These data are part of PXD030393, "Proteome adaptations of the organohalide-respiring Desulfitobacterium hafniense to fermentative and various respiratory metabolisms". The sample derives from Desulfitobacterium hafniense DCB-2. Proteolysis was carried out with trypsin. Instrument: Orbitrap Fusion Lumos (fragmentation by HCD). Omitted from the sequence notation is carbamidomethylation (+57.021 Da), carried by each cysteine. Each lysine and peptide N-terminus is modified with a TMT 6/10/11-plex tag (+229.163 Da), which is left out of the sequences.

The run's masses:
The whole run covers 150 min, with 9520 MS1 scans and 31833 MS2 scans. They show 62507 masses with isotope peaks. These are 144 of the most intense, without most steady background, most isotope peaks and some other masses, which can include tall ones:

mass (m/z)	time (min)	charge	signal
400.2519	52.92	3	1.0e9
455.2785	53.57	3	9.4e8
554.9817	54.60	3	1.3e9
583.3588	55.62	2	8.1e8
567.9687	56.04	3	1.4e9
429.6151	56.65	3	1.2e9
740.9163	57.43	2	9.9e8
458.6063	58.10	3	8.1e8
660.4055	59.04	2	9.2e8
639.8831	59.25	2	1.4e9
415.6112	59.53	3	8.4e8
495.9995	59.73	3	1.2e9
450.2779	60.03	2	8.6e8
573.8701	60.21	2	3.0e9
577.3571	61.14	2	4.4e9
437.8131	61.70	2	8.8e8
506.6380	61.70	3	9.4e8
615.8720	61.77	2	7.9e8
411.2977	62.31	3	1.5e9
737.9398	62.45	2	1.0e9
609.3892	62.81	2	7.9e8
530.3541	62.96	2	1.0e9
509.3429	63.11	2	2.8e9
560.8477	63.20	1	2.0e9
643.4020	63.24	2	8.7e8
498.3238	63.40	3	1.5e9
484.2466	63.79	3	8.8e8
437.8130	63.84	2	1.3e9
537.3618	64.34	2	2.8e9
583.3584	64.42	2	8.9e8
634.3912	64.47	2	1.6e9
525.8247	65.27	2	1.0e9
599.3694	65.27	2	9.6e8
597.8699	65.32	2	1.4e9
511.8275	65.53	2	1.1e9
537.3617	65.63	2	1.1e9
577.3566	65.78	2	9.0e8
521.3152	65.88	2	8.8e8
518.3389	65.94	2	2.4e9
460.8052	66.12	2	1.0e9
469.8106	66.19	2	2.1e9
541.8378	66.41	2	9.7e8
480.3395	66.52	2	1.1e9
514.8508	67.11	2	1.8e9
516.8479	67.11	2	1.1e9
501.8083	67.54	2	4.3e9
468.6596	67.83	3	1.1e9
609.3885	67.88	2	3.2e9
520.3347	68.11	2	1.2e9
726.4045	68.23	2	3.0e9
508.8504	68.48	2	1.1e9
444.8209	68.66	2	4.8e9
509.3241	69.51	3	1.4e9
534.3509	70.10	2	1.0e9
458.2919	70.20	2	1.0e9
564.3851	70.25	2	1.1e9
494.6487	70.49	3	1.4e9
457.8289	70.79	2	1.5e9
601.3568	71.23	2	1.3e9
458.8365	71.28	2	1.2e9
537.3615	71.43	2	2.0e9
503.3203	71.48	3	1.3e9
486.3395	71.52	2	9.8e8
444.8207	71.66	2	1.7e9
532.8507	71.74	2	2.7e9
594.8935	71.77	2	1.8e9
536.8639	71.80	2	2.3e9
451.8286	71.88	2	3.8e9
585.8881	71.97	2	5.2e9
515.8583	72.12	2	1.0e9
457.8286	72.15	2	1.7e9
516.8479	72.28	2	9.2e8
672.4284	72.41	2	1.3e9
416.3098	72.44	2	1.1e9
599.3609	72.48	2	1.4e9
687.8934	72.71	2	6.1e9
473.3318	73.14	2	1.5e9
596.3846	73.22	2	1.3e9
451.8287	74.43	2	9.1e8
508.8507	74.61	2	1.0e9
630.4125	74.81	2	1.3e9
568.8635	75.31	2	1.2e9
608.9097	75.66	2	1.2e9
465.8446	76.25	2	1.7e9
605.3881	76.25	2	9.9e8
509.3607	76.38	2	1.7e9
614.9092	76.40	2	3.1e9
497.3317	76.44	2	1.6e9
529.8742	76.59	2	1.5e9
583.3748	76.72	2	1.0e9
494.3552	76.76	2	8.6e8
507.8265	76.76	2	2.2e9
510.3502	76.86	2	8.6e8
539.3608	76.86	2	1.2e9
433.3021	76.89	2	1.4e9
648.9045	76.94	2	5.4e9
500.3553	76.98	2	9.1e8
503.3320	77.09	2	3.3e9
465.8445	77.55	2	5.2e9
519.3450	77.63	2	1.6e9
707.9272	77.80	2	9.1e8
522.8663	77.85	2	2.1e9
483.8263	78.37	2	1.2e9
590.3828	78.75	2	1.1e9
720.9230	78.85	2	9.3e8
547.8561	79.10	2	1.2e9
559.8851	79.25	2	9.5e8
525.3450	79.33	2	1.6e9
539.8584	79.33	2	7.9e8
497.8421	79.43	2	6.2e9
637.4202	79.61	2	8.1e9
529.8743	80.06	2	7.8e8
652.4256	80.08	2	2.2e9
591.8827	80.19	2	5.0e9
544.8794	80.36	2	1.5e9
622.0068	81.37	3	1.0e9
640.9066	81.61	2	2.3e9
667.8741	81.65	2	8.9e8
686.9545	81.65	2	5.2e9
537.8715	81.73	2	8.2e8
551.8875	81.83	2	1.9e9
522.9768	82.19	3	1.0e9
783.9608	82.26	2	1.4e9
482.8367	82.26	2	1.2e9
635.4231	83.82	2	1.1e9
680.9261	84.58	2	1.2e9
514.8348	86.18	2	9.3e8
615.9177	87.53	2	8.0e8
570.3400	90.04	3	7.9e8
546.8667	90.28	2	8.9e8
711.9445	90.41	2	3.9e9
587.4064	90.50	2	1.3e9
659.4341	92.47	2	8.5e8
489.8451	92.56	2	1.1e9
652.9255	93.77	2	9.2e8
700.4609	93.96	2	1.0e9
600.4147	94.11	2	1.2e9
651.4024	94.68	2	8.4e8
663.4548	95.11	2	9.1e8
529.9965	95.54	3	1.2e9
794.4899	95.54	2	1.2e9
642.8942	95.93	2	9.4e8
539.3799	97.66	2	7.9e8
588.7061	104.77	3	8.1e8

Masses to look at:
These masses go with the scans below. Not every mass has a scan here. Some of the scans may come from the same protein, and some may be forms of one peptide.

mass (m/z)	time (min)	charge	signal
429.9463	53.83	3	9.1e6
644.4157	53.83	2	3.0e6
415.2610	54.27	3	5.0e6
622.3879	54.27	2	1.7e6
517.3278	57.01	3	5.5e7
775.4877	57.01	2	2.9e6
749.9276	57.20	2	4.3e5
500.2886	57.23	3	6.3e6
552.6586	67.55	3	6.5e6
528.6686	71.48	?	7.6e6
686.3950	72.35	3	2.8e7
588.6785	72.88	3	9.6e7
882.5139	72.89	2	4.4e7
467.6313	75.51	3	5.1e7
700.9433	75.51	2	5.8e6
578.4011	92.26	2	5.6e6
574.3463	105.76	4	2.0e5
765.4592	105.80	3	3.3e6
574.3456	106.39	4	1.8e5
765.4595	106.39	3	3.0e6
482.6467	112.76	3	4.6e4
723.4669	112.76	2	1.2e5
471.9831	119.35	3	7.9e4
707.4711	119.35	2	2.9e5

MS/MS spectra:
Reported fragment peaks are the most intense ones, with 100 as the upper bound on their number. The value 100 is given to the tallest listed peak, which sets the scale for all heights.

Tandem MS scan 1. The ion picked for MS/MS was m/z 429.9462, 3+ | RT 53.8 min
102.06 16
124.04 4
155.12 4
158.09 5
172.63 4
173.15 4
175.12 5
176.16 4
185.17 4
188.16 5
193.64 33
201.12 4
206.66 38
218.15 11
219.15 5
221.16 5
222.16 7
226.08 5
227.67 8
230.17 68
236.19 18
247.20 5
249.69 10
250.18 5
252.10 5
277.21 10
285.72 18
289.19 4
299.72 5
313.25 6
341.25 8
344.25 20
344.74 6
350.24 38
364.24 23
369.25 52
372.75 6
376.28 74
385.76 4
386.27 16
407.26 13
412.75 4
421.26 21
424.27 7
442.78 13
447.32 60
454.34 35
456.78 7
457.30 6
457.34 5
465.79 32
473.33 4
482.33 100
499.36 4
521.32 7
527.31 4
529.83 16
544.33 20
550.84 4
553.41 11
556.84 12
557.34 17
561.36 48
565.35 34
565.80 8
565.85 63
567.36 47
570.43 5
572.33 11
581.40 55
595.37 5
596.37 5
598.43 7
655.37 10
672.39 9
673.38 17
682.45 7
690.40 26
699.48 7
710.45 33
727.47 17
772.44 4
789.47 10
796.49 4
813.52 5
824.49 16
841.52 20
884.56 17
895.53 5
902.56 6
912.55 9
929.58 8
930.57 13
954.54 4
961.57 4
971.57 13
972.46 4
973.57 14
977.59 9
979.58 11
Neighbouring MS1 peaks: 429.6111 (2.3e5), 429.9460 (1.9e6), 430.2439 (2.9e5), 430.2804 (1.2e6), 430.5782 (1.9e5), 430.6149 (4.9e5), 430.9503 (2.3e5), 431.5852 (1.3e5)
Rank 1: RIVENAK, 99%
Protein: Serine hydroxymethyltransferase (glyA, B8FZ69)
Matched peaks: 376.28 y(1) | 447.32 y(2) | 561.36 y(3) | 690.40 y(4) | 789.47 y(5) | 902.56 y(6) | 386.27 b(1) | 193.64 b(1)++ | 499.36 b(2) | 250.18 b(2)++ | 598.43 b(3) | 299.72 b(3)++ | 727.47 b(4) | 364.24 b(4)++ | 841.52 b(5) | 421.26 b(5)++ | 912.55 b(6) | 456.78 b(6)++ | 544.33 y(3)-NH3 | 672.39 y(4)-H2O | 673.38 y(4)-NH3 | 772.44 y(5)-NH3 | 482.33 b(2)-NH3 | 581.40 b(3)-NH3 | 710.45 b(4)-NH3 | 824.49 b(5)-NH3 | 412.75 b(5)-NH3++ | 895.53 b(6)-NH3 | 570.43 a(3) | 699.48 a(4) | 813.52 a(5) | 884.56 a(6) | 424.27 parent-NH3+++ | 102.06 E immonium | 230.17 whole tag

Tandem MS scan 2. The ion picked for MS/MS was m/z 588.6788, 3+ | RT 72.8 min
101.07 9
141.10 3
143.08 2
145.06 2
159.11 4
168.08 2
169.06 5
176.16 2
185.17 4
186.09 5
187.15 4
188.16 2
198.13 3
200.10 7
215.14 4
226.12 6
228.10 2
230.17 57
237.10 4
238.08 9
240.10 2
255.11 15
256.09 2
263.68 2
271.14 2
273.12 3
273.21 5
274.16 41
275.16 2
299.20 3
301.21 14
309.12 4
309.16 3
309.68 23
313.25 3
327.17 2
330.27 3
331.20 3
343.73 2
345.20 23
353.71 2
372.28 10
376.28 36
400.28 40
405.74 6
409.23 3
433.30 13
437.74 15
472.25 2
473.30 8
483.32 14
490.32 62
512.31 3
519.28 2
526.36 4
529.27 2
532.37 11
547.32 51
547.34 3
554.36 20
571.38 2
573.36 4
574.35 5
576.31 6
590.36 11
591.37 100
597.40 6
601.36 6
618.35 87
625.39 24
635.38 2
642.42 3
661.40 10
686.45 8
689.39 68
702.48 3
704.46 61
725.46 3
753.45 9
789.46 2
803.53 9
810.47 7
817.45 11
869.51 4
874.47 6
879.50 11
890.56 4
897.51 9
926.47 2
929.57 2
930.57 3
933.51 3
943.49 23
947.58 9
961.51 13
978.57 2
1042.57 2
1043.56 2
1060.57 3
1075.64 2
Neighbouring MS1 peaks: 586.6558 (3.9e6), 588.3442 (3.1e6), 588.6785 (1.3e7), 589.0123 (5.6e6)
Rank 1: AVM[+15.9949]AAQGSVLTNK, 99%
Protein: Serine hydroxymethyltransferase (glyA, B8FZ69)
Matched peaks: 376.28 y(1) | 490.32 y(2) | 591.37 y(3) | 704.46 y(4) | 803.53 y(5) | 890.56 y(6) | 947.58 y(7) | 1075.64 y(8) | 301.21 b(1) | 400.28 b(2) | 547.32 b(3) | 618.35 b(4) | 689.39 b(5) | 817.45 b(6) | 874.47 b(7) | 961.51 b(8) | 1060.57 b(9) | 473.30 y(2)-NH3 | 573.36 y(3)-H2O | 574.35 y(3)-NH3 | 686.45 y(4)-H2O | 343.73 y(4)-H2O++ | 929.57 y(7)-H2O | 483.32 b(3)-CH4SO | 554.36 b(4)-CH4SO | 625.39 b(5)-CH4SO | 753.45 b(6)-CH4SO | 810.47 b(7)-CH4SO | 897.51 b(8)-CH4SO | 943.49 b(8)-H2O | 1042.57 b(9)-H2O | 273.21 a(1) | 372.28 a(2) | 590.36 a(4) | 661.40 a(5) | 789.46 a(6) | 933.51 a(8) | 143.08 int AA | 145.06 int GS | 186.09 int QG | 187.15 int LT-CO | 200.10 int AQ | 215.14 int LT | 255.11 int QGS-H2O | 271.14 int AAQ | 273.12 int QGS | 101.07 Q immonium | 230.17 whole tag | 1043.56 b(9)-H2O iso1

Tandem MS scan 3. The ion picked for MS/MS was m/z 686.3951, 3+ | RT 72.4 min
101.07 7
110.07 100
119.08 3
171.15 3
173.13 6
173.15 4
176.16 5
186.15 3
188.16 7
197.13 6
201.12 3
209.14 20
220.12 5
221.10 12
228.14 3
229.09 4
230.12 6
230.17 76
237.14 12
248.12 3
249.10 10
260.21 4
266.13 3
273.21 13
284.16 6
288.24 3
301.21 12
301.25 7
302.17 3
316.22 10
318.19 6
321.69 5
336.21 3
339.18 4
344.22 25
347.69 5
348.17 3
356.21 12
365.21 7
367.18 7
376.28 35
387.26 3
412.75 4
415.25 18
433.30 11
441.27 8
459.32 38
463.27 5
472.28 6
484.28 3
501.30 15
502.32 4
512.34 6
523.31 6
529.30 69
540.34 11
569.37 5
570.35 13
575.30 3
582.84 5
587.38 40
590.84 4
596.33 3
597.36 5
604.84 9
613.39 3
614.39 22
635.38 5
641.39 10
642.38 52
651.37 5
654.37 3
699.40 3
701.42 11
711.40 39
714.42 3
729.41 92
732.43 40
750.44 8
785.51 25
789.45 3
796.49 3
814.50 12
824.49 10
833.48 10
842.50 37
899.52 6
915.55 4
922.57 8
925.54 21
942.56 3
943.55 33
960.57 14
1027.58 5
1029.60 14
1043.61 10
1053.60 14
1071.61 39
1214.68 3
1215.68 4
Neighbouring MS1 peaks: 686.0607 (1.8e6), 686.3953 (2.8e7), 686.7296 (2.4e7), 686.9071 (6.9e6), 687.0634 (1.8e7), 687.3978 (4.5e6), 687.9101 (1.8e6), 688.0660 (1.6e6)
Rank 1: ANNLSITQHVVQM[+15.9949]K, 99%
Protein: YicC family protein (Dhaf_3896, B8FSC4)
Matched peaks: 376.28 y(1) | 523.31 y(2) | 651.37 y(3) | 750.44 y(4) | 1215.68 y(8) | 301.21 b(1) | 415.25 b(2) | 529.30 b(3) | 642.38 b(4) | 729.41 b(5) | 842.50 b(6) | 943.55 b(7) | 1071.61 b(8) | 604.84 b(9)++ | 654.37 b(10)++ | 459.32 y(2)-CH4SO | 587.38 y(3)-CH4SO | 732.43 y(4)-H2O | 785.51 y(5)-CH4SO | 922.57 y(6)-CH4SO | 711.40 b(5)-H2O | 824.49 b(6)-H2O | 925.54 b(7)-H2O | 1053.60 b(8)-H2O | 596.33 b(9)-NH3++ | 273.21 a(1) | 387.26 a(2) | 501.30 a(3) | 614.39 a(4) | 701.42 a(5) | 814.50 a(6) | 915.55 a(7) | 1043.61 a(8) | 173.13 int LS-CO | 201.12 int LS | 209.14 int HV-CO | 228.14 int NL | 229.09 int NN | 230.12 int TQ | 237.14 int HV | 266.13 int QH | 284.16 int SIT-H2O | 302.17 int SIT | 336.21 int HVV | 367.18 int TQH | 101.07 Q immonium | 110.07 H immonium | 230.17 whole tag

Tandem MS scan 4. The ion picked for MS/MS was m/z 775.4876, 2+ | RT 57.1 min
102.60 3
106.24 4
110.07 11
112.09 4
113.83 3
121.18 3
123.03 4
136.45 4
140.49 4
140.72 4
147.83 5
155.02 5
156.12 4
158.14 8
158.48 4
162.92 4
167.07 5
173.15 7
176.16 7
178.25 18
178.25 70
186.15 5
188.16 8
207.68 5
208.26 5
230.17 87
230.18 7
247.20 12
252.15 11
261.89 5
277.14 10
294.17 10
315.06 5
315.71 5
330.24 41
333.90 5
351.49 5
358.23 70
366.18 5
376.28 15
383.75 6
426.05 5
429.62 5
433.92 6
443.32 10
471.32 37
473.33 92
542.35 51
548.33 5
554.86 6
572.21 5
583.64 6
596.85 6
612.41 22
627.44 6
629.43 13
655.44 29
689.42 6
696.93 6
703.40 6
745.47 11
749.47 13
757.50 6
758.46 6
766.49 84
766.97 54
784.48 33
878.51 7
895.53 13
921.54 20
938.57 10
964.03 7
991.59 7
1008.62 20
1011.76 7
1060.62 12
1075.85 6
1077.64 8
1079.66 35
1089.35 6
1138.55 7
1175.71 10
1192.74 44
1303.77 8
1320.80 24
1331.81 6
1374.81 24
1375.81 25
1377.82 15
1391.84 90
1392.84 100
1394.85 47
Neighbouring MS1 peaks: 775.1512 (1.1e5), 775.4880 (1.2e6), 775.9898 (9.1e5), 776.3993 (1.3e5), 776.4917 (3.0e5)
Rank 1: QLALEHRPK, 99%
Protein: Serine hydroxymethyltransferase (glyA, B8FZ69)
Matched peaks: 376.28 y(1) | 473.33 y(2) | 629.43 y(3) | 766.49 y(4) | 383.75 y(4)++ | 895.53 y(5) | 1008.62 y(6) | 1079.66 y(7) | 1192.74 y(8) | 358.23 b(1) | 471.32 b(2) | 542.35 b(3) | 655.44 b(4) | 784.48 b(5) | 921.54 b(6) | 1077.64 b(7) | 612.41 y(3)-NH3 | 749.47 y(4)-NH3 | 878.51 y(5)-NH3 | 991.59 y(6)-NH3 | 1175.71 y(8)-NH3 | 1060.62 b(7)-NH3 | 330.24 a(1) | 443.32 a(2) | 627.44 a(4) | 766.97 parent-NH3++ | 294.17 int HR | 110.07 H immonium | 112.09 R-NH3 immonium | 230.17 whole tag

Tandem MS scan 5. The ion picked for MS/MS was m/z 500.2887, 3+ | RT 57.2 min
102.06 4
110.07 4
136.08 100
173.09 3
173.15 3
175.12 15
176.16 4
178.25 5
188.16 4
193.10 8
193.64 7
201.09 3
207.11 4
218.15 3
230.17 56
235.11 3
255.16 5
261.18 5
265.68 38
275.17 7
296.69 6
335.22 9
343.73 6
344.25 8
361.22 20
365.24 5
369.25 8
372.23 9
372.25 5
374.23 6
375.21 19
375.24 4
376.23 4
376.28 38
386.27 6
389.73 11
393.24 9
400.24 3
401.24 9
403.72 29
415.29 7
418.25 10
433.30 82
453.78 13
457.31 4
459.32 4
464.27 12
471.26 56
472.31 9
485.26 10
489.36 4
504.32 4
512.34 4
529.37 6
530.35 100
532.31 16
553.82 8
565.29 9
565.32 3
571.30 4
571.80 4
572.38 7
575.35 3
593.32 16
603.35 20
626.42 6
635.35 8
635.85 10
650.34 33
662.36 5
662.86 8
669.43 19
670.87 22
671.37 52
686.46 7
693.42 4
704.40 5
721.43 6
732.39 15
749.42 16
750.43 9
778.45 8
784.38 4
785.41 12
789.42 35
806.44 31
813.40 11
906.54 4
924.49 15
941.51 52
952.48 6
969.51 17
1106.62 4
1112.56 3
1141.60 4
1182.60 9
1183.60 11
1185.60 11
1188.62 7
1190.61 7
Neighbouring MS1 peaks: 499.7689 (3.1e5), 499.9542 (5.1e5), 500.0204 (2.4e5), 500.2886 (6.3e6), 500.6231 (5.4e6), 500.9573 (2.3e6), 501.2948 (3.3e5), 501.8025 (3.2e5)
Rank 1: YAEGYPGKR, 98%
Protein: Serine hydroxymethyltransferase (glyA, B8FZ69)
Matched peaks: 175.12 y(1) | 686.46 y(4) | 343.73 y(4)++ | 906.54 y(6) | 453.78 y(6)++ | 1106.62 y(8) | 553.82 y(8)++ | 393.24 b(1) | 464.27 b(2) | 593.32 b(3) | 650.34 b(4) | 813.40 b(5) | 572.38 y(3)-NH3 | 669.43 y(4)-NH3 | 335.22 y(4)-NH3++ | 365.24 a(1) | 565.32 a(3) | 785.41 a(5) | 512.34 int PGK | 102.06 E immonium | 136.08 Y immonium | 230.17 whole tag

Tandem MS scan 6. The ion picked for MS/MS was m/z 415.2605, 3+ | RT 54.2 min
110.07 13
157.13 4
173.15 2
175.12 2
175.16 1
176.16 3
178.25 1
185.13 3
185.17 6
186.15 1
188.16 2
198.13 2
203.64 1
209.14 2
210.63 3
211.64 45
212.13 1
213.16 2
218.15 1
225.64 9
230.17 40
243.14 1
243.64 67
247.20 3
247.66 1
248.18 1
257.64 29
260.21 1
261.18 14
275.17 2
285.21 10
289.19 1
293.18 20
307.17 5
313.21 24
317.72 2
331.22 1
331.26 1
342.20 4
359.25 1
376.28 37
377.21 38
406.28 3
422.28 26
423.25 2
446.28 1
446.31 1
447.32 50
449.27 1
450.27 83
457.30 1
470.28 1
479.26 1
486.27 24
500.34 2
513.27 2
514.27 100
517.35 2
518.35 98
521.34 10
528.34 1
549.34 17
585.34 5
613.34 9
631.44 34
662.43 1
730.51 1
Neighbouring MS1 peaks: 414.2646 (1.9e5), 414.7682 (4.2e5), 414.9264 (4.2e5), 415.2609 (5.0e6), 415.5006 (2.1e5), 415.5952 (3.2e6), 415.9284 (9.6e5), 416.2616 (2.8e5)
Rank 1: M[+15.9949]HVIAAK, 99%
Protein: Serine hydroxymethyltransferase (glyA, B8FZ69)
Matched peaks: 376.28 y(1) | 447.32 y(2) | 518.35 y(3) | 631.44 y(4) | 730.51 y(5) | 377.21 b(1) | 514.27 b(2) | 257.64 b(2)++ | 613.34 b(3) | 307.17 b(3)++ | 359.25 y(1)-NH3 | 500.34 y(3)-H2O | 450.27 b(2)-CH4SO | 549.34 b(3)-CH4SO | 662.43 b(4)-CH4SO | 486.27 a(2) | 585.34 a(3) | 157.13 int IA-CO | 185.13 int IA | 185.17 int VI-CO | 213.16 int VI | 110.07 H immonium | 230.17 whole tag

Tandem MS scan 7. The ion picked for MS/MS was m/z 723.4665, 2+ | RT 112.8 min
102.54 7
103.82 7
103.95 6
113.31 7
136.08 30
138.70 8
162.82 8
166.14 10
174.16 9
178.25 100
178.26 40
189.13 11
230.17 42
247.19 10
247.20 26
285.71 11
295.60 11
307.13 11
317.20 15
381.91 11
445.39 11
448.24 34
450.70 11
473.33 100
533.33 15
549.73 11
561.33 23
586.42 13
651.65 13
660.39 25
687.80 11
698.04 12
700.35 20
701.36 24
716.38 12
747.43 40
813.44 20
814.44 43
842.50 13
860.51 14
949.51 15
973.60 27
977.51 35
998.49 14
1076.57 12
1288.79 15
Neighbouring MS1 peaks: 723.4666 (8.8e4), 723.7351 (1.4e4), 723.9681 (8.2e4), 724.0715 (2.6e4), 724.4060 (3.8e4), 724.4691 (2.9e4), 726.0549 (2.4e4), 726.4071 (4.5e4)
Rank 1: W[+31.9898]LVSILPK, 90%
Protein: FAD dependent oxidoreductase (Dhaf_4237, B8FUH4)
Matched peaks: 473.33 y(2) | 586.42 y(3) | 448.24 b(1) | 561.33 b(2) | 660.39 b(3) | 747.43 b(4) | 860.51 b(5) | 973.60 b(6) | 842.50 b(5)-H2O | 533.33 a(2) | 230.17 whole tag

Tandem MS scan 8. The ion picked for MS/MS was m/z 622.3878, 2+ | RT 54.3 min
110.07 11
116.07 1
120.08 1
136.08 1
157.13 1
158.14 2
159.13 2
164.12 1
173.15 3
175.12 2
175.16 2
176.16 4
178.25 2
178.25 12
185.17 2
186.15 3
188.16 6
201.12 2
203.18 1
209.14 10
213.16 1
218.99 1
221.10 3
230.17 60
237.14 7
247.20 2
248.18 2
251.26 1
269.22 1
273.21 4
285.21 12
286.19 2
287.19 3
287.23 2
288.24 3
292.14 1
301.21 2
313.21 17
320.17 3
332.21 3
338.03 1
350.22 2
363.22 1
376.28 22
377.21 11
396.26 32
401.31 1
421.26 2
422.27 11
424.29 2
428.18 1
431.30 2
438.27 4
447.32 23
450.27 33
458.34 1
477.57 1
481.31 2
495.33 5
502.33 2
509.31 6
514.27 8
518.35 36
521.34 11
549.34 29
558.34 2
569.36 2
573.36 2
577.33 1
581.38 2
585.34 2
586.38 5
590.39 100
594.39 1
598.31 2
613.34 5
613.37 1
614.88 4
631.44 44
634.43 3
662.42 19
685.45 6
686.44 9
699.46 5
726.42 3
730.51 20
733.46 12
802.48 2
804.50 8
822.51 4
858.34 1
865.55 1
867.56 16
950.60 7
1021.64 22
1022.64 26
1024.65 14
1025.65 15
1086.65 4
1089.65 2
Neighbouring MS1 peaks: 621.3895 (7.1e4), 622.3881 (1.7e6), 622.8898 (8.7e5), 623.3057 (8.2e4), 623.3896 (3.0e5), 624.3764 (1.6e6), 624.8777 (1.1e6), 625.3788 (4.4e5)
Same neutral mass as scan 6, at another charge and at about the same time. Shared peaks include that scan's b(1), b(2), b(3), y(1), y(2), y(3), y(4) and y(5).
Rank 1: M[+15.9949]HVIAAK, 99%
Protein: Serine hydroxymethyltransferase (glyA, B8FZ69)
Matched peaks: 376.28 y(1) | 447.32 y(2) | 518.35 y(3) | 631.44 y(4) | 730.51 y(5) | 867.56 y(6) | 377.21 b(1) | 514.27 b(2) | 613.34 b(3) | 726.42 b(4) | 450.27 b(2)-CH4SO | 549.34 b(3)-CH4SO | 662.42 b(4)-CH4SO | 733.46 b(5)-CH4SO | 804.50 b(6)-CH4SO | 585.34 a(3) | 590.39 parent-CH4SO++ | 350.22 int HVI | 421.26 int HVIA | 110.07 H immonium | 230.17 whole tag

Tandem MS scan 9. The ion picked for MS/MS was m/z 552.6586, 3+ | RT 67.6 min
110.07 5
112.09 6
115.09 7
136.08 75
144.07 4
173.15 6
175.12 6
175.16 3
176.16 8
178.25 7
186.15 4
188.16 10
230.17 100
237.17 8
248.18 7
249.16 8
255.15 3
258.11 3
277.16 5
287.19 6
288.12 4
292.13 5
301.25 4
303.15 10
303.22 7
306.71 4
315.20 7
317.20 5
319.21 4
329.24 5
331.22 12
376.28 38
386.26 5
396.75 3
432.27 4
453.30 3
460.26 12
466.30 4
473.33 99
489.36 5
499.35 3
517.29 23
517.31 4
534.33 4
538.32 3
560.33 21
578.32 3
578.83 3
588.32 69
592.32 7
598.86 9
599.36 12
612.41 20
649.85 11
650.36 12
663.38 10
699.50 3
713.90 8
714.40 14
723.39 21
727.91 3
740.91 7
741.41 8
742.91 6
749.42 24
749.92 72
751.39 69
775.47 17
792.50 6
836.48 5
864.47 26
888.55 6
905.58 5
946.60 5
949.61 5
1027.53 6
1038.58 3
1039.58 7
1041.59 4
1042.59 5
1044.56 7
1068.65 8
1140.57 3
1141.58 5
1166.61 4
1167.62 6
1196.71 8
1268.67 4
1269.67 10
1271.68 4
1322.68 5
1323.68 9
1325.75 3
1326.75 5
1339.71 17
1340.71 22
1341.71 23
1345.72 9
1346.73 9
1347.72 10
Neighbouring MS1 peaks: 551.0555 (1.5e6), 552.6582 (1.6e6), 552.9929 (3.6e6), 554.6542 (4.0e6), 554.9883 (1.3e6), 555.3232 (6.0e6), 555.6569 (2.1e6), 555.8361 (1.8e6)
Rank 1: TEGAYLYRPK, 99%
Protein: FAD dependent oxidoreductase (Dhaf_4237, B8FUH4)
Matched peaks: 376.28 y(1) | 473.33 y(2) | 237.17 y(2)++ | 792.50 y(4) | 396.75 y(4)++ | 905.58 y(5) | 453.30 y(5)++ | 1068.65 y(6) | 1196.71 y(8) | 598.86 y(8)++ | 1325.75 y(9) | 663.38 y(9)++ | 331.22 b(1) | 460.26 b(2) | 517.29 b(3) | 588.32 b(4) | 751.39 b(5) | 864.47 b(6) | 1027.53 b(7) | 592.32 b(8)++ | 612.41 y(3)-NH3 | 306.71 y(3)-NH3++ | 775.47 y(4)-NH3 | 888.55 y(5)-NH3 | 1166.61 b(8)-NH3 | 303.22 a(1) | 432.27 a(2) | 560.33 a(4) | 723.39 a(5) | 836.48 a(6) | 249.16 int YL-CO | 258.11 int EGA | 277.16 int YL | 292.13 int GAY | 112.09 R-NH3 immonium | 136.08 Y immonium | 230.17 whole tag | 599.36 y(8)++ iso1 | 1326.75 y(9) iso1

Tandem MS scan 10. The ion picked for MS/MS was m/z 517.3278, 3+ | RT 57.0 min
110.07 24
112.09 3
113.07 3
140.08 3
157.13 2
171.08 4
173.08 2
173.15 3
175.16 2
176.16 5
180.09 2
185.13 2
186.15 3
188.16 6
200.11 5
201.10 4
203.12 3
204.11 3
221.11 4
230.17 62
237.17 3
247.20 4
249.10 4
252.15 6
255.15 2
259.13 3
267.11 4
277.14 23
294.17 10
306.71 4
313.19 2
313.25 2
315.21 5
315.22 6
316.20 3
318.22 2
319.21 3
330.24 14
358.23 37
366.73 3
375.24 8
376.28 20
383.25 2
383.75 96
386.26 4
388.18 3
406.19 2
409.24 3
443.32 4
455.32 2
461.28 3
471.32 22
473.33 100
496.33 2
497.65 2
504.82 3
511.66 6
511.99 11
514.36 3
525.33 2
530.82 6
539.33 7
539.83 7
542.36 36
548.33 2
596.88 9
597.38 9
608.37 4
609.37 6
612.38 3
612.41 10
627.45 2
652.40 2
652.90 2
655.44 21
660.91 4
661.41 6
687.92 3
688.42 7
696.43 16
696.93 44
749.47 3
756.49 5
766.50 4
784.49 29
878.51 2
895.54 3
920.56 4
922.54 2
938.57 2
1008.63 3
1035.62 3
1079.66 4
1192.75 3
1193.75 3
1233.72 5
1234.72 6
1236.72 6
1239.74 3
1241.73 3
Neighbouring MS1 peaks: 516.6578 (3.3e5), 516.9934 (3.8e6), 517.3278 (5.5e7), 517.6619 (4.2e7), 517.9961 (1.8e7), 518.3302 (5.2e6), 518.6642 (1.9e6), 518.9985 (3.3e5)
Same neutral mass as scan 4, at another charge and at about the same time. Shared peaks include scan 4's y(1), y(2), y(4), y(4)++, y(5), y(6), y(7) and y(8).
Rank 1: QLALEHRPK, 99%
Protein: Serine hydroxymethyltransferase (glyA, B8FZ69)
Matched peaks: 376.28 y(1) | 473.33 y(2) | 237.17 y(2)++ | 315.22 y(3)++ | 766.50 y(4) | 383.75 y(4)++ | 895.54 y(5) | 1008.63 y(6) | 504.82 y(6)++ | 1079.66 y(7) | 1192.75 y(8) | 596.88 y(8)++ | 358.23 b(1) | 471.32 b(2) | 542.36 b(3) | 655.44 b(4) | 784.49 b(5) | 461.28 b(6)++ | 539.33 b(7)++ | 455.32 y(2)-H2O | 612.41 y(3)-NH3 | 306.71 y(3)-NH3++ | 749.47 y(4)-NH3 | 375.24 y(4)-NH3++ | 878.51 y(5)-NH3 | 525.33 b(3)-NH3 | 530.82 b(7)-NH3++ | 330.24 a(1) | 443.32 a(2) | 514.36 a(3) | 627.45 a(4) | 756.49 a(5) | 511.66 parent-NH3+++ | 157.13 int LA-CO | 185.13 int LA | 249.10 int EH-H2O | 267.11 int EH | 294.17 int HR | 110.07 H immonium | 112.09 R-NH3 immonium | 230.17 whole tag | 539.83 b(7)++ iso1 | 597.38 y(8)++ iso1 | 1193.75 y(8) iso1

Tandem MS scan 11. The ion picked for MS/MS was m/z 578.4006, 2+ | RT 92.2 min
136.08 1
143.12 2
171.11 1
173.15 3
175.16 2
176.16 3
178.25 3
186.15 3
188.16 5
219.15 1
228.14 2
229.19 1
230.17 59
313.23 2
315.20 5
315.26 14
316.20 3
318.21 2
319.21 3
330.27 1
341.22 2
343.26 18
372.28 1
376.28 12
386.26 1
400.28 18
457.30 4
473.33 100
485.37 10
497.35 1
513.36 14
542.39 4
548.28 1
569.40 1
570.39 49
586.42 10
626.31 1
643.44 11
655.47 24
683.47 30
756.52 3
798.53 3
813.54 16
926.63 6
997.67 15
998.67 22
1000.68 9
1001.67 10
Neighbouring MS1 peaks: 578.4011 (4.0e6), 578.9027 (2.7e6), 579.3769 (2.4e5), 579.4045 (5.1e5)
Rank 1: LGLGIPK, 99%
Protein: FAD dependent oxidoreductase (Dhaf_4237, B8FUH4)
Matched peaks: 376.28 y(1) | 473.33 y(2) | 586.42 y(3) | 643.44 y(4) | 756.52 y(5) | 813.54 y(6) | 343.26 b(1) | 400.28 b(2) | 513.36 b(3) | 570.39 b(4) | 683.47 b(5) | 315.26 a(1) | 372.28 a(2) | 485.37 a(3) | 542.39 a(4) | 655.47 a(5) | 569.40 parent-H2O++ | 143.12 int GL-CO | 171.11 int GL | 228.14 int GLG | 341.22 int GLGI | 230.17 whole tag

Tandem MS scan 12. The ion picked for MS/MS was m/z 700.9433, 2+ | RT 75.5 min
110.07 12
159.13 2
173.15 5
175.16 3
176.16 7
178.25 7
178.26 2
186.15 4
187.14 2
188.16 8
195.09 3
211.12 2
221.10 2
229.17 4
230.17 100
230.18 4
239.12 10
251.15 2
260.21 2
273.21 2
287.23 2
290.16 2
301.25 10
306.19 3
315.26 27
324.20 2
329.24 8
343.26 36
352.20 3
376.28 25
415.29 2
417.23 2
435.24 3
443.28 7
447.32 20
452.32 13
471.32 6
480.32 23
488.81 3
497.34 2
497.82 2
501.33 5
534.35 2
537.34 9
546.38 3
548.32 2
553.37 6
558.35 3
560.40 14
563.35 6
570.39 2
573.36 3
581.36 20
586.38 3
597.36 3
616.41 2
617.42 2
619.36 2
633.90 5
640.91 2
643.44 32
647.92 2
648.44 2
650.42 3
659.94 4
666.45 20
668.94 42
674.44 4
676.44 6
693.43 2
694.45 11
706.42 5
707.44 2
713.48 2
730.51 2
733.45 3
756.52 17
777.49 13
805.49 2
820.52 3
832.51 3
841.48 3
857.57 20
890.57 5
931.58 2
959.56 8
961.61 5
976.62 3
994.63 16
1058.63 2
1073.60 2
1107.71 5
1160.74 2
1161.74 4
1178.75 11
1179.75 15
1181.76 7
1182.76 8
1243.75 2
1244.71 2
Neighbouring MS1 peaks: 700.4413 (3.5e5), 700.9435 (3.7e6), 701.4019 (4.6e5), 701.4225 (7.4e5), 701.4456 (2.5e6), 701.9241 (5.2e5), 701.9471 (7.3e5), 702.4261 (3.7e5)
Rank 1: LHTIM[+15.9949]LAK, 99%
Protein: YicC family protein (Dhaf_3896, B8FSC4)
Matched peaks: 376.28 y(1) | 447.32 y(2) | 560.40 y(3) | 707.44 y(4) | 820.52 y(5) | 1058.63 y(7) | 343.26 b(1) | 480.32 b(2) | 581.36 b(3) | 694.45 b(4) | 841.48 b(5) | 643.44 y(4)-CH4SO | 756.52 y(5)-CH4SO | 857.57 y(6)-CH4SO | 994.63 y(7)-CH4SO | 563.35 b(3)-H2O | 676.44 b(4)-H2O | 777.49 b(5)-CH4SO | 890.57 b(6)-CH4SO | 961.61 b(7)-CH4SO | 315.26 a(1) | 452.32 a(2) | 553.37 a(3) | 666.45 a(4) | 668.94 parent-CH4SO++ | 352.20 int HTI | 110.07 H immonium | 230.17 whole tag
Likely interfering peptide: VNPGVCGLK (2+, m/z 701.42): 443.28 b(2) | 546.38 y(3) | 597.36 b(4) | 706.42 y(4) | 805.49 y(5) | 959.56 y(7) | 1073.60 y(8)

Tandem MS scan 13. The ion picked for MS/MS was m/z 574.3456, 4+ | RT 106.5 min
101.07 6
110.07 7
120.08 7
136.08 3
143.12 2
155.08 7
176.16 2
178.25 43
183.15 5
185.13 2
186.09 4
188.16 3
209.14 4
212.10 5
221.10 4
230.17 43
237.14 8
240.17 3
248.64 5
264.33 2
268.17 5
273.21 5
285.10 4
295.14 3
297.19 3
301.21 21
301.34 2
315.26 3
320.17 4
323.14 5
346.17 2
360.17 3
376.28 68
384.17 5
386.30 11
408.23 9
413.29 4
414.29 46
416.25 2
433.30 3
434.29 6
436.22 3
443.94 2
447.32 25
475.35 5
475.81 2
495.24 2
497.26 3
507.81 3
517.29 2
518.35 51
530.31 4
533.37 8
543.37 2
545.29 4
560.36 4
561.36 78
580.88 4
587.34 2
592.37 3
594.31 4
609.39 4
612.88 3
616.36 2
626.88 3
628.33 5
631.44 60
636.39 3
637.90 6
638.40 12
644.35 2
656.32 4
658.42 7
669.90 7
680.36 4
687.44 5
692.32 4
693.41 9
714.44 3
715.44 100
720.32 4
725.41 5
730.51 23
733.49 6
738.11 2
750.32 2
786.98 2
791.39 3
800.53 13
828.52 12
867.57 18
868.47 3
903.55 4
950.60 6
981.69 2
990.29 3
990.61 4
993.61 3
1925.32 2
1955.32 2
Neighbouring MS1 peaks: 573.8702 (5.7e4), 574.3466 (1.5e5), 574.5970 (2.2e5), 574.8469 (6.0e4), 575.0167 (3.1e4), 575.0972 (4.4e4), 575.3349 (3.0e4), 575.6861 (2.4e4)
Relative to scan 8, this peptide measures about 1050.59 Da heavier. Shared peaks include that scan's y(1), y(2), y(3), y(4), y(5) and y(6).
Rank 1: AIFPGIQGGPLM[+15.9949]HVIAAK, 99%
Protein: Serine hydroxymethyltransferase (glyA, B8FZ69)
Matched peaks: 376.28 y(1) | 447.32 y(2) | 518.35 y(3) | 631.44 y(4) | 730.51 y(5) | 867.57 y(6) | 434.29 y(6)++ | 507.81 y(7)++ | 612.88 y(9)++ | 669.90 y(11)++ | 301.21 b(1) | 414.29 b(2) | 561.36 b(3) | 658.42 b(4) | 715.44 b(5) | 828.52 b(6) | 950.60 y(7)-CH4SO | 475.81 y(7)-CH4SO++ | 580.88 y(9)-CH4SO++ | 637.90 y(11)-CH4SO++ | 725.41 y(12)-NH3++ | 273.21 a(1) | 386.30 a(2) | 533.37 a(3) | 687.44 a(5) | 800.53 a(6) | 155.08 int PG | 185.13 int IA | 186.09 int QG | 209.14 int HV-CO | 212.10 int GGP | 237.14 int HV | 268.17 int PGI | 285.10 int M[+15.9949]H | 384.17 int M[+15.9949]HV | 495.24 int PLM[+15.9949]H | 497.26 int LM[+15.9949]HV | 594.31 int PLM[+15.9949]HV | 101.07 Q immonium | 110.07 H immonium | 120.08 F immonium | 230.17 whole tag

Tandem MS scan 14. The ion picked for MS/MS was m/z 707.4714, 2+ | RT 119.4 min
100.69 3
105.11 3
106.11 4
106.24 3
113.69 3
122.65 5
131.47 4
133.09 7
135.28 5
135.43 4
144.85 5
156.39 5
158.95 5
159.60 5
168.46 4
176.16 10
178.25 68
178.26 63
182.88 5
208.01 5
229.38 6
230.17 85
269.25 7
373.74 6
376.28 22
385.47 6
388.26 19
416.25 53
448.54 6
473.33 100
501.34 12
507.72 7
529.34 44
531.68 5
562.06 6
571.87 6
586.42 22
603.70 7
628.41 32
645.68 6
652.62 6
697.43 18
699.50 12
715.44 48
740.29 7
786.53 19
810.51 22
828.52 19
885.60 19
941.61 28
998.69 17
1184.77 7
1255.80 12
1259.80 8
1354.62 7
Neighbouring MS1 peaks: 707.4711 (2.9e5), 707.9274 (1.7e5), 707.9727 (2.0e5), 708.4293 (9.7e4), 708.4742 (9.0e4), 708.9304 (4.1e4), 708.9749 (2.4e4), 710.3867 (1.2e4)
Against scan 7, this peptide measures about 31.99 Da lighter. Recurring here: scan 7's y(2) and y(3). Shifted by that mass: that scan's b(1) to 416.25, b(2) to 529.34, b(3) to 628.41, b(4) to 715.44, b(5) to 828.52.
Rank 1: WLVSILPK, 99%
Protein: FAD dependent oxidoreductase (Dhaf_4237, B8FUH4)
Matched peaks: 376.28 y(1) | 473.33 y(2) | 586.42 y(3) | 699.50 y(4) | 786.53 y(5) | 885.60 y(6) | 998.69 y(7) | 416.25 b(1) | 529.34 b(2) | 628.41 b(3) | 715.44 b(4) | 828.52 b(5) | 941.61 b(6) | 697.43 b(4)-H2O | 810.51 b(5)-H2O | 388.26 a(1) | 501.34 a(2) | 230.17 whole tag

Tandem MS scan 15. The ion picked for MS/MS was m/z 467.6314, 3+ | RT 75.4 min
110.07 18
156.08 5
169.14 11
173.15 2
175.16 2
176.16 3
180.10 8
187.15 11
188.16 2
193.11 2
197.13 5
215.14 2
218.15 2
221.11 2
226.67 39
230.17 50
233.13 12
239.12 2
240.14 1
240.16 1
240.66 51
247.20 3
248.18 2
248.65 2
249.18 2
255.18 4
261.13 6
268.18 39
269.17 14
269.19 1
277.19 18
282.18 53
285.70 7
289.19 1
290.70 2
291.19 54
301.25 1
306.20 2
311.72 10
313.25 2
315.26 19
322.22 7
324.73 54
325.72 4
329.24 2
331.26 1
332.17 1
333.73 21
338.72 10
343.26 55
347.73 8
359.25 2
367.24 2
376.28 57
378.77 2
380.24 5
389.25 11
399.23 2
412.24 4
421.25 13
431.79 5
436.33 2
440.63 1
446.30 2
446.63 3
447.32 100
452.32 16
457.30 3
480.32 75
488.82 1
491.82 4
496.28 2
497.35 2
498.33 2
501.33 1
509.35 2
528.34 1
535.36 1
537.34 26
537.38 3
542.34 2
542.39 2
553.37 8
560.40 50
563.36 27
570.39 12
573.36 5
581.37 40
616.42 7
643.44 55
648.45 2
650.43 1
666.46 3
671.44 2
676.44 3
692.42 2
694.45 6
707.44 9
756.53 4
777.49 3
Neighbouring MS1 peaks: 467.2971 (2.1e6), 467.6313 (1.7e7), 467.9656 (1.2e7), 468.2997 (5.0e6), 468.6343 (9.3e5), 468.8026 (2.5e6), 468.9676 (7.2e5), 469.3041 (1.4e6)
The same neutral mass as scan 12, in a different charge state and at about the same time. Recurring here: that scan's b(1), b(2), b(3), b(4), y(1), y(2), y(3) and y(4).
Rank 1: LHTIM[+15.9949]LAK, 99%
Protein: YicC family protein (Dhaf_3896, B8FSC4)
Matched peaks: 376.28 y(1) | 447.32 y(2) | 560.40 y(3) | 707.44 y(4) | 343.26 b(1) | 480.32 b(2) | 240.66 b(2)++ | 581.37 b(3) | 291.19 b(3)++ | 694.45 b(4) | 347.73 b(4)++ | 421.25 b(5)++ | 359.25 y(1)-NH3 | 542.39 y(3)-H2O | 643.44 y(4)-CH4SO | 756.53 y(5)-CH4SO | 563.36 b(3)-H2O | 282.18 b(3)-H2O++ | 676.44 b(4)-H2O | 338.72 b(4)-H2O++ | 777.49 b(5)-CH4SO | 412.24 b(5)-H2O++ | 315.26 a(1) | 452.32 a(2) | 553.37 a(3) | 666.46 a(4) | 446.30 parent-CH4SO+++ | 187.15 int TI-CO | 197.13 int TI-H2O | 215.14 int TI | 221.11 int HT-H2O | 233.13 int IM[+15.9949]-CO | 239.12 int HT | 261.13 int IM[+15.9949] | 332.17 int M[+15.9949]LA | 110.07 H immonium | 230.17 whole tag

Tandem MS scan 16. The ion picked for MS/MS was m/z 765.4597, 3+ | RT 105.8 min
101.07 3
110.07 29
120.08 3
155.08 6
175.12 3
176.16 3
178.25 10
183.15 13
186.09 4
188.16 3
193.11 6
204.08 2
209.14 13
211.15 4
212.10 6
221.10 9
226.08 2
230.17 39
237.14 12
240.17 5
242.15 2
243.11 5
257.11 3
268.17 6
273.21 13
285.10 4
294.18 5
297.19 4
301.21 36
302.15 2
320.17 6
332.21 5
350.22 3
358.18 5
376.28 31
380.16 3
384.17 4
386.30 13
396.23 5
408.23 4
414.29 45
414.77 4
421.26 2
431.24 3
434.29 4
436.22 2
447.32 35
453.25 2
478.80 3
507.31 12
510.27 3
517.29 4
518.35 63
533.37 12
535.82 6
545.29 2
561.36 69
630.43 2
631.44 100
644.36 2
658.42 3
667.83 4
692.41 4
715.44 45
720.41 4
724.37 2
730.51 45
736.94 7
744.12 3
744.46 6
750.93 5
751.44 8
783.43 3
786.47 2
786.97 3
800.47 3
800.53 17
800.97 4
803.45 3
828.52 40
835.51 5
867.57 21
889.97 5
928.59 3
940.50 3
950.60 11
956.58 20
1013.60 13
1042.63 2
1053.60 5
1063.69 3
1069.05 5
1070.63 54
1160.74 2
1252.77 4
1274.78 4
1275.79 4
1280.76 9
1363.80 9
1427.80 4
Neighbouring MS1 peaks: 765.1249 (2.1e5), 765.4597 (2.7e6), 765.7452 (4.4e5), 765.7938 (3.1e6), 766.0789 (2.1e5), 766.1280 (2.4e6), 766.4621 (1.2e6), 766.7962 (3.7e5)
Same neutral mass as scan 13, at another charge. Recurring here: scan 13's b(6), y(1), y(2), y(3), y(4), y(5), y(6) and y(6)++.
Rank 1: AIFPGIQGGPLM[+15.9949]HVIAAK, 99%
Protein: Serine hydroxymethyltransferase (glyA, B8FZ69)
Matched peaks: 376.28 y(1) | 447.32 y(2) | 518.35 y(3) | 631.44 y(4) | 730.51 y(5) | 867.57 y(6) | 434.29 y(6)++ | 301.21 b(1) | 414.29 b(2) | 561.36 b(3) | 658.42 b(4) | 715.44 b(5) | 828.52 b(6) | 956.58 b(7) | 1013.60 b(8) | 1070.63 b(9) | 1280.76 b(11) | 1427.80 b(12) | 950.60 y(7)-CH4SO | 1063.69 y(8)-CH4SO | 1160.74 y(9)-CH4SO | 1274.78 y(11)-CH4SO | 1053.60 b(9)-NH3 | 1363.80 b(12)-CH4SO | 273.21 a(1) | 386.30 a(2) | 533.37 a(3) | 800.53 a(6) | 928.59 a(7) | 1042.63 a(9) | 1252.77 a(11) | 744.12 parent-CH4SO+++ | 155.08 int PG | 183.15 int PL-CO | 186.09 int QG | 209.14 int HV-CO | 211.15 int PL | 212.10 int GGP | 237.14 int HV | 242.15 int IQ | 243.11 int QGG | 257.11 int M[+15.9949]H-CO | 268.17 int PGI | 285.10 int M[+15.9949]H | 302.15 int FPG | 350.22 int HVI | 358.18 int PLM[+15.9949] | 384.17 int M[+15.9949]HV | 396.23 int PGIQ | 421.26 int HVIA | 453.25 int PGIQG | 510.27 int PGIQGG | 101.07 Q immonium | 110.07 H immonium | 120.08 F immonium | 230.17 whole tag | 744.46 parent-CH4SO+++ iso1 | 1275.79 y(11)-CH4SO iso1

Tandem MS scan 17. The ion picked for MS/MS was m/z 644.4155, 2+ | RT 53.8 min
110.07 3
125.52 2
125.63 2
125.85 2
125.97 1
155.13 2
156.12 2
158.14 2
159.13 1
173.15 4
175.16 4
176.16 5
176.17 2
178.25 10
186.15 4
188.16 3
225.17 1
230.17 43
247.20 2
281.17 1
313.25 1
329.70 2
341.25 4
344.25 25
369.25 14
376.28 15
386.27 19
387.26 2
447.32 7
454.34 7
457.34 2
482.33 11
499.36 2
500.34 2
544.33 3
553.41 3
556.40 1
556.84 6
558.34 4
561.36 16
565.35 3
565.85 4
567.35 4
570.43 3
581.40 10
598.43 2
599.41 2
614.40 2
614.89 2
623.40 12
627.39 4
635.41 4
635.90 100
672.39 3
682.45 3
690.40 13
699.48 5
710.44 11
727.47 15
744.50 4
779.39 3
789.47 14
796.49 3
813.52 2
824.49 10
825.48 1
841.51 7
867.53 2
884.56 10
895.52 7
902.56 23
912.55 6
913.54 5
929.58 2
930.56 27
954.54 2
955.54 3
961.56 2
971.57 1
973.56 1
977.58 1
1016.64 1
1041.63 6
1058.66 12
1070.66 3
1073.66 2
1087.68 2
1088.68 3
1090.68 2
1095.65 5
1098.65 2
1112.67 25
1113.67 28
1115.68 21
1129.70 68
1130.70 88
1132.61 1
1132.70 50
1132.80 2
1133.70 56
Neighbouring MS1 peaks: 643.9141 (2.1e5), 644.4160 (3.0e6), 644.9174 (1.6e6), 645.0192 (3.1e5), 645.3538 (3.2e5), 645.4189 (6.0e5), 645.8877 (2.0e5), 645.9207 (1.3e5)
Same neutral mass as scan 1, in a different charge state and at about the same time. Shared peaks include that scan's b(5), b(6), y(1), y(2), y(3), y(4), y(5) and y(6).
Rank 1: RIVENAK, 99%
Protein: Serine hydroxymethyltransferase (glyA, B8FZ69)
Matched peaks: 376.28 y(1) | 447.32 y(2) | 561.36 y(3) | 690.40 y(4) | 789.47 y(5) | 902.56 y(6) | 386.27 b(1) | 499.36 b(2) | 598.43 b(3) | 727.47 b(4) | 841.51 b(5) | 912.55 b(6) | 544.33 y(3)-NH3 | 672.39 y(4)-H2O | 482.33 b(2)-NH3 | 581.40 b(3)-NH3 | 710.44 b(4)-NH3 | 824.49 b(5)-NH3 | 895.52 b(6)-NH3 | 570.43 a(3) | 699.48 a(4) | 813.52 a(5) | 884.56 a(6) | 635.41 parent-H2O++ | 635.90 parent-NH3++ | 230.17 whole tag

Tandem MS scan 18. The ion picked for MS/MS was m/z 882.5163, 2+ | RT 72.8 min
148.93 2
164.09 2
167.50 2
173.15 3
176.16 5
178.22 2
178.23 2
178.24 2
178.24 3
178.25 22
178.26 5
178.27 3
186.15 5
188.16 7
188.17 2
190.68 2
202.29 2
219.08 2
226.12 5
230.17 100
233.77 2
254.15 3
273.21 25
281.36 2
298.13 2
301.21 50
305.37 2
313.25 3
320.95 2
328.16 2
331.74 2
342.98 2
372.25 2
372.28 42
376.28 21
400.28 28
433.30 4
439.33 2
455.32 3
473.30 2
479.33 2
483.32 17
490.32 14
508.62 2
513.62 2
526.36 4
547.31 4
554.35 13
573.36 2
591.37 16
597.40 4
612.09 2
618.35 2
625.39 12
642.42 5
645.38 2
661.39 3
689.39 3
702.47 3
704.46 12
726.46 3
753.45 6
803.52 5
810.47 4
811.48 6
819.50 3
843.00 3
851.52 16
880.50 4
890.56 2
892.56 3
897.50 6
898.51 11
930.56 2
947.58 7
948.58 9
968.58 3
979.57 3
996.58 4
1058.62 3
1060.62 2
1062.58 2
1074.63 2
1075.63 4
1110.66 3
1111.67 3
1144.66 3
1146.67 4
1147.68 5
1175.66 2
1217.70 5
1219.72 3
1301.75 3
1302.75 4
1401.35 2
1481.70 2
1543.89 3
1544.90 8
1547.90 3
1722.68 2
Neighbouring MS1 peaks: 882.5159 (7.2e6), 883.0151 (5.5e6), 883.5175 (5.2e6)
The same neutral mass as scan 2, in a different charge state and at about the same time. The peaks in common include scan 2's y(1), y(2), y(3), y(4), y(5), y(6), y(7) and y(8).
Rank 1: AVM[+15.9949]AAQGSVLTNK, 99%
Protein: Serine hydroxymethyltransferase (glyA, B8FZ69)
Matched peaks: 376.28 y(1) | 490.32 y(2) | 591.37 y(3) | 704.46 y(4) | 803.52 y(5) | 890.56 y(6) | 947.58 y(7) | 1075.63 y(8) | 1146.67 y(9) | 1217.70 y(10) | 301.21 b(1) | 400.28 b(2) | 547.31 b(3) | 618.35 b(4) | 689.39 b(5) | 473.30 y(2)-NH3 | 573.36 y(3)-H2O | 930.56 y(7)-NH3 | 1058.62 y(8)-NH3 | 483.32 b(3)-CH4SO | 554.35 b(4)-CH4SO | 625.39 b(5)-CH4SO | 753.45 b(6)-CH4SO | 810.47 b(7)-CH4SO | 897.50 b(8)-CH4SO | 996.58 b(9)-CH4SO | 273.21 a(1) | 372.28 a(2) | 661.39 a(5) | 328.16 int AAQG | 230.17 whole tag

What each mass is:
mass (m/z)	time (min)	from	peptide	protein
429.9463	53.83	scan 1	RIVENAK	glyA
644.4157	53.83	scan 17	RIVENAK	glyA
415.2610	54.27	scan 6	M[+15.9949]HVIAAK	glyA
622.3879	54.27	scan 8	M[+15.9949]HVIAAK	glyA
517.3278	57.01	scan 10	QLALEHRPK	glyA
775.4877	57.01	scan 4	QLALEHRPK	glyA
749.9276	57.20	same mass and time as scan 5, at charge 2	YAEGYPGKR	glyA
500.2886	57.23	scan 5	YAEGYPGKR	glyA
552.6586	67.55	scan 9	TEGAYLYRPK	FAD dependent oxidoreductase (B8FUH4)
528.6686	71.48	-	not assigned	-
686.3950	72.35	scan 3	ANNLSITQHVVQM[+15.9949]K	YicC family protein (B8FSC4)
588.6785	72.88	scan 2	AVM[+15.9949]AAQGSVLTNK	glyA
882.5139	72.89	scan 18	AVM[+15.9949]AAQGSVLTNK	glyA
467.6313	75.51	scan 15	LHTIM[+15.9949]LAK	YicC family protein (B8FSC4)
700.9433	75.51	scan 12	LHTIM[+15.9949]LAK	YicC family protein (B8FSC4)
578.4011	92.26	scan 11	LGLGIPK	FAD dependent oxidoreductase (B8FUH4)
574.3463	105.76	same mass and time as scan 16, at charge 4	AIFPGIQGGPLM[+15.9949]HVIAAK	glyA
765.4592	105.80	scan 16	AIFPGIQGGPLM[+15.9949]HVIAAK	glyA
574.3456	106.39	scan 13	AIFPGIQGGPLM[+15.9949]HVIAAK	glyA
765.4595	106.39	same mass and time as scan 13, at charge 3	AIFPGIQGGPLM[+15.9949]HVIAAK	glyA
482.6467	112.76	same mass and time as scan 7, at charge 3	W[+31.9898]LVSILPK	FAD dependent oxidoreductase (B8FUH4)
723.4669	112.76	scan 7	W[+31.9898]LVSILPK	FAD dependent oxidoreductase (B8FUH4)
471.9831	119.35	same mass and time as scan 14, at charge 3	WLVSILPK	FAD dependent oxidoreductase (B8FUH4)
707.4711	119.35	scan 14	WLVSILPK	FAD dependent oxidoreductase (B8FUH4)

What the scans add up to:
- Scans 1, 2, 4, 5, 6, 8, 10, 13, 16, 17 and 18: 6 peptides of Serine hydroxymethyltransferase (glyA, B8FZ69). These scans cover residues 42-63, 161-169, 253-270 and 288-294 of its 417 residues.
- Scans 3, 12 and 15: 2 peptides of YicC family protein (Dhaf_3896, B8FSC4). These scans cover residues 159-166 and 262-275 of its 289 residues.
- Scans 7, 9, 11 and 14: 3 peptides of FAD dependent oxidoreductase (Dhaf_4237, B8FUH4). These scans cover residues 62-68, 107-114 and 250-259 of its 356 residues.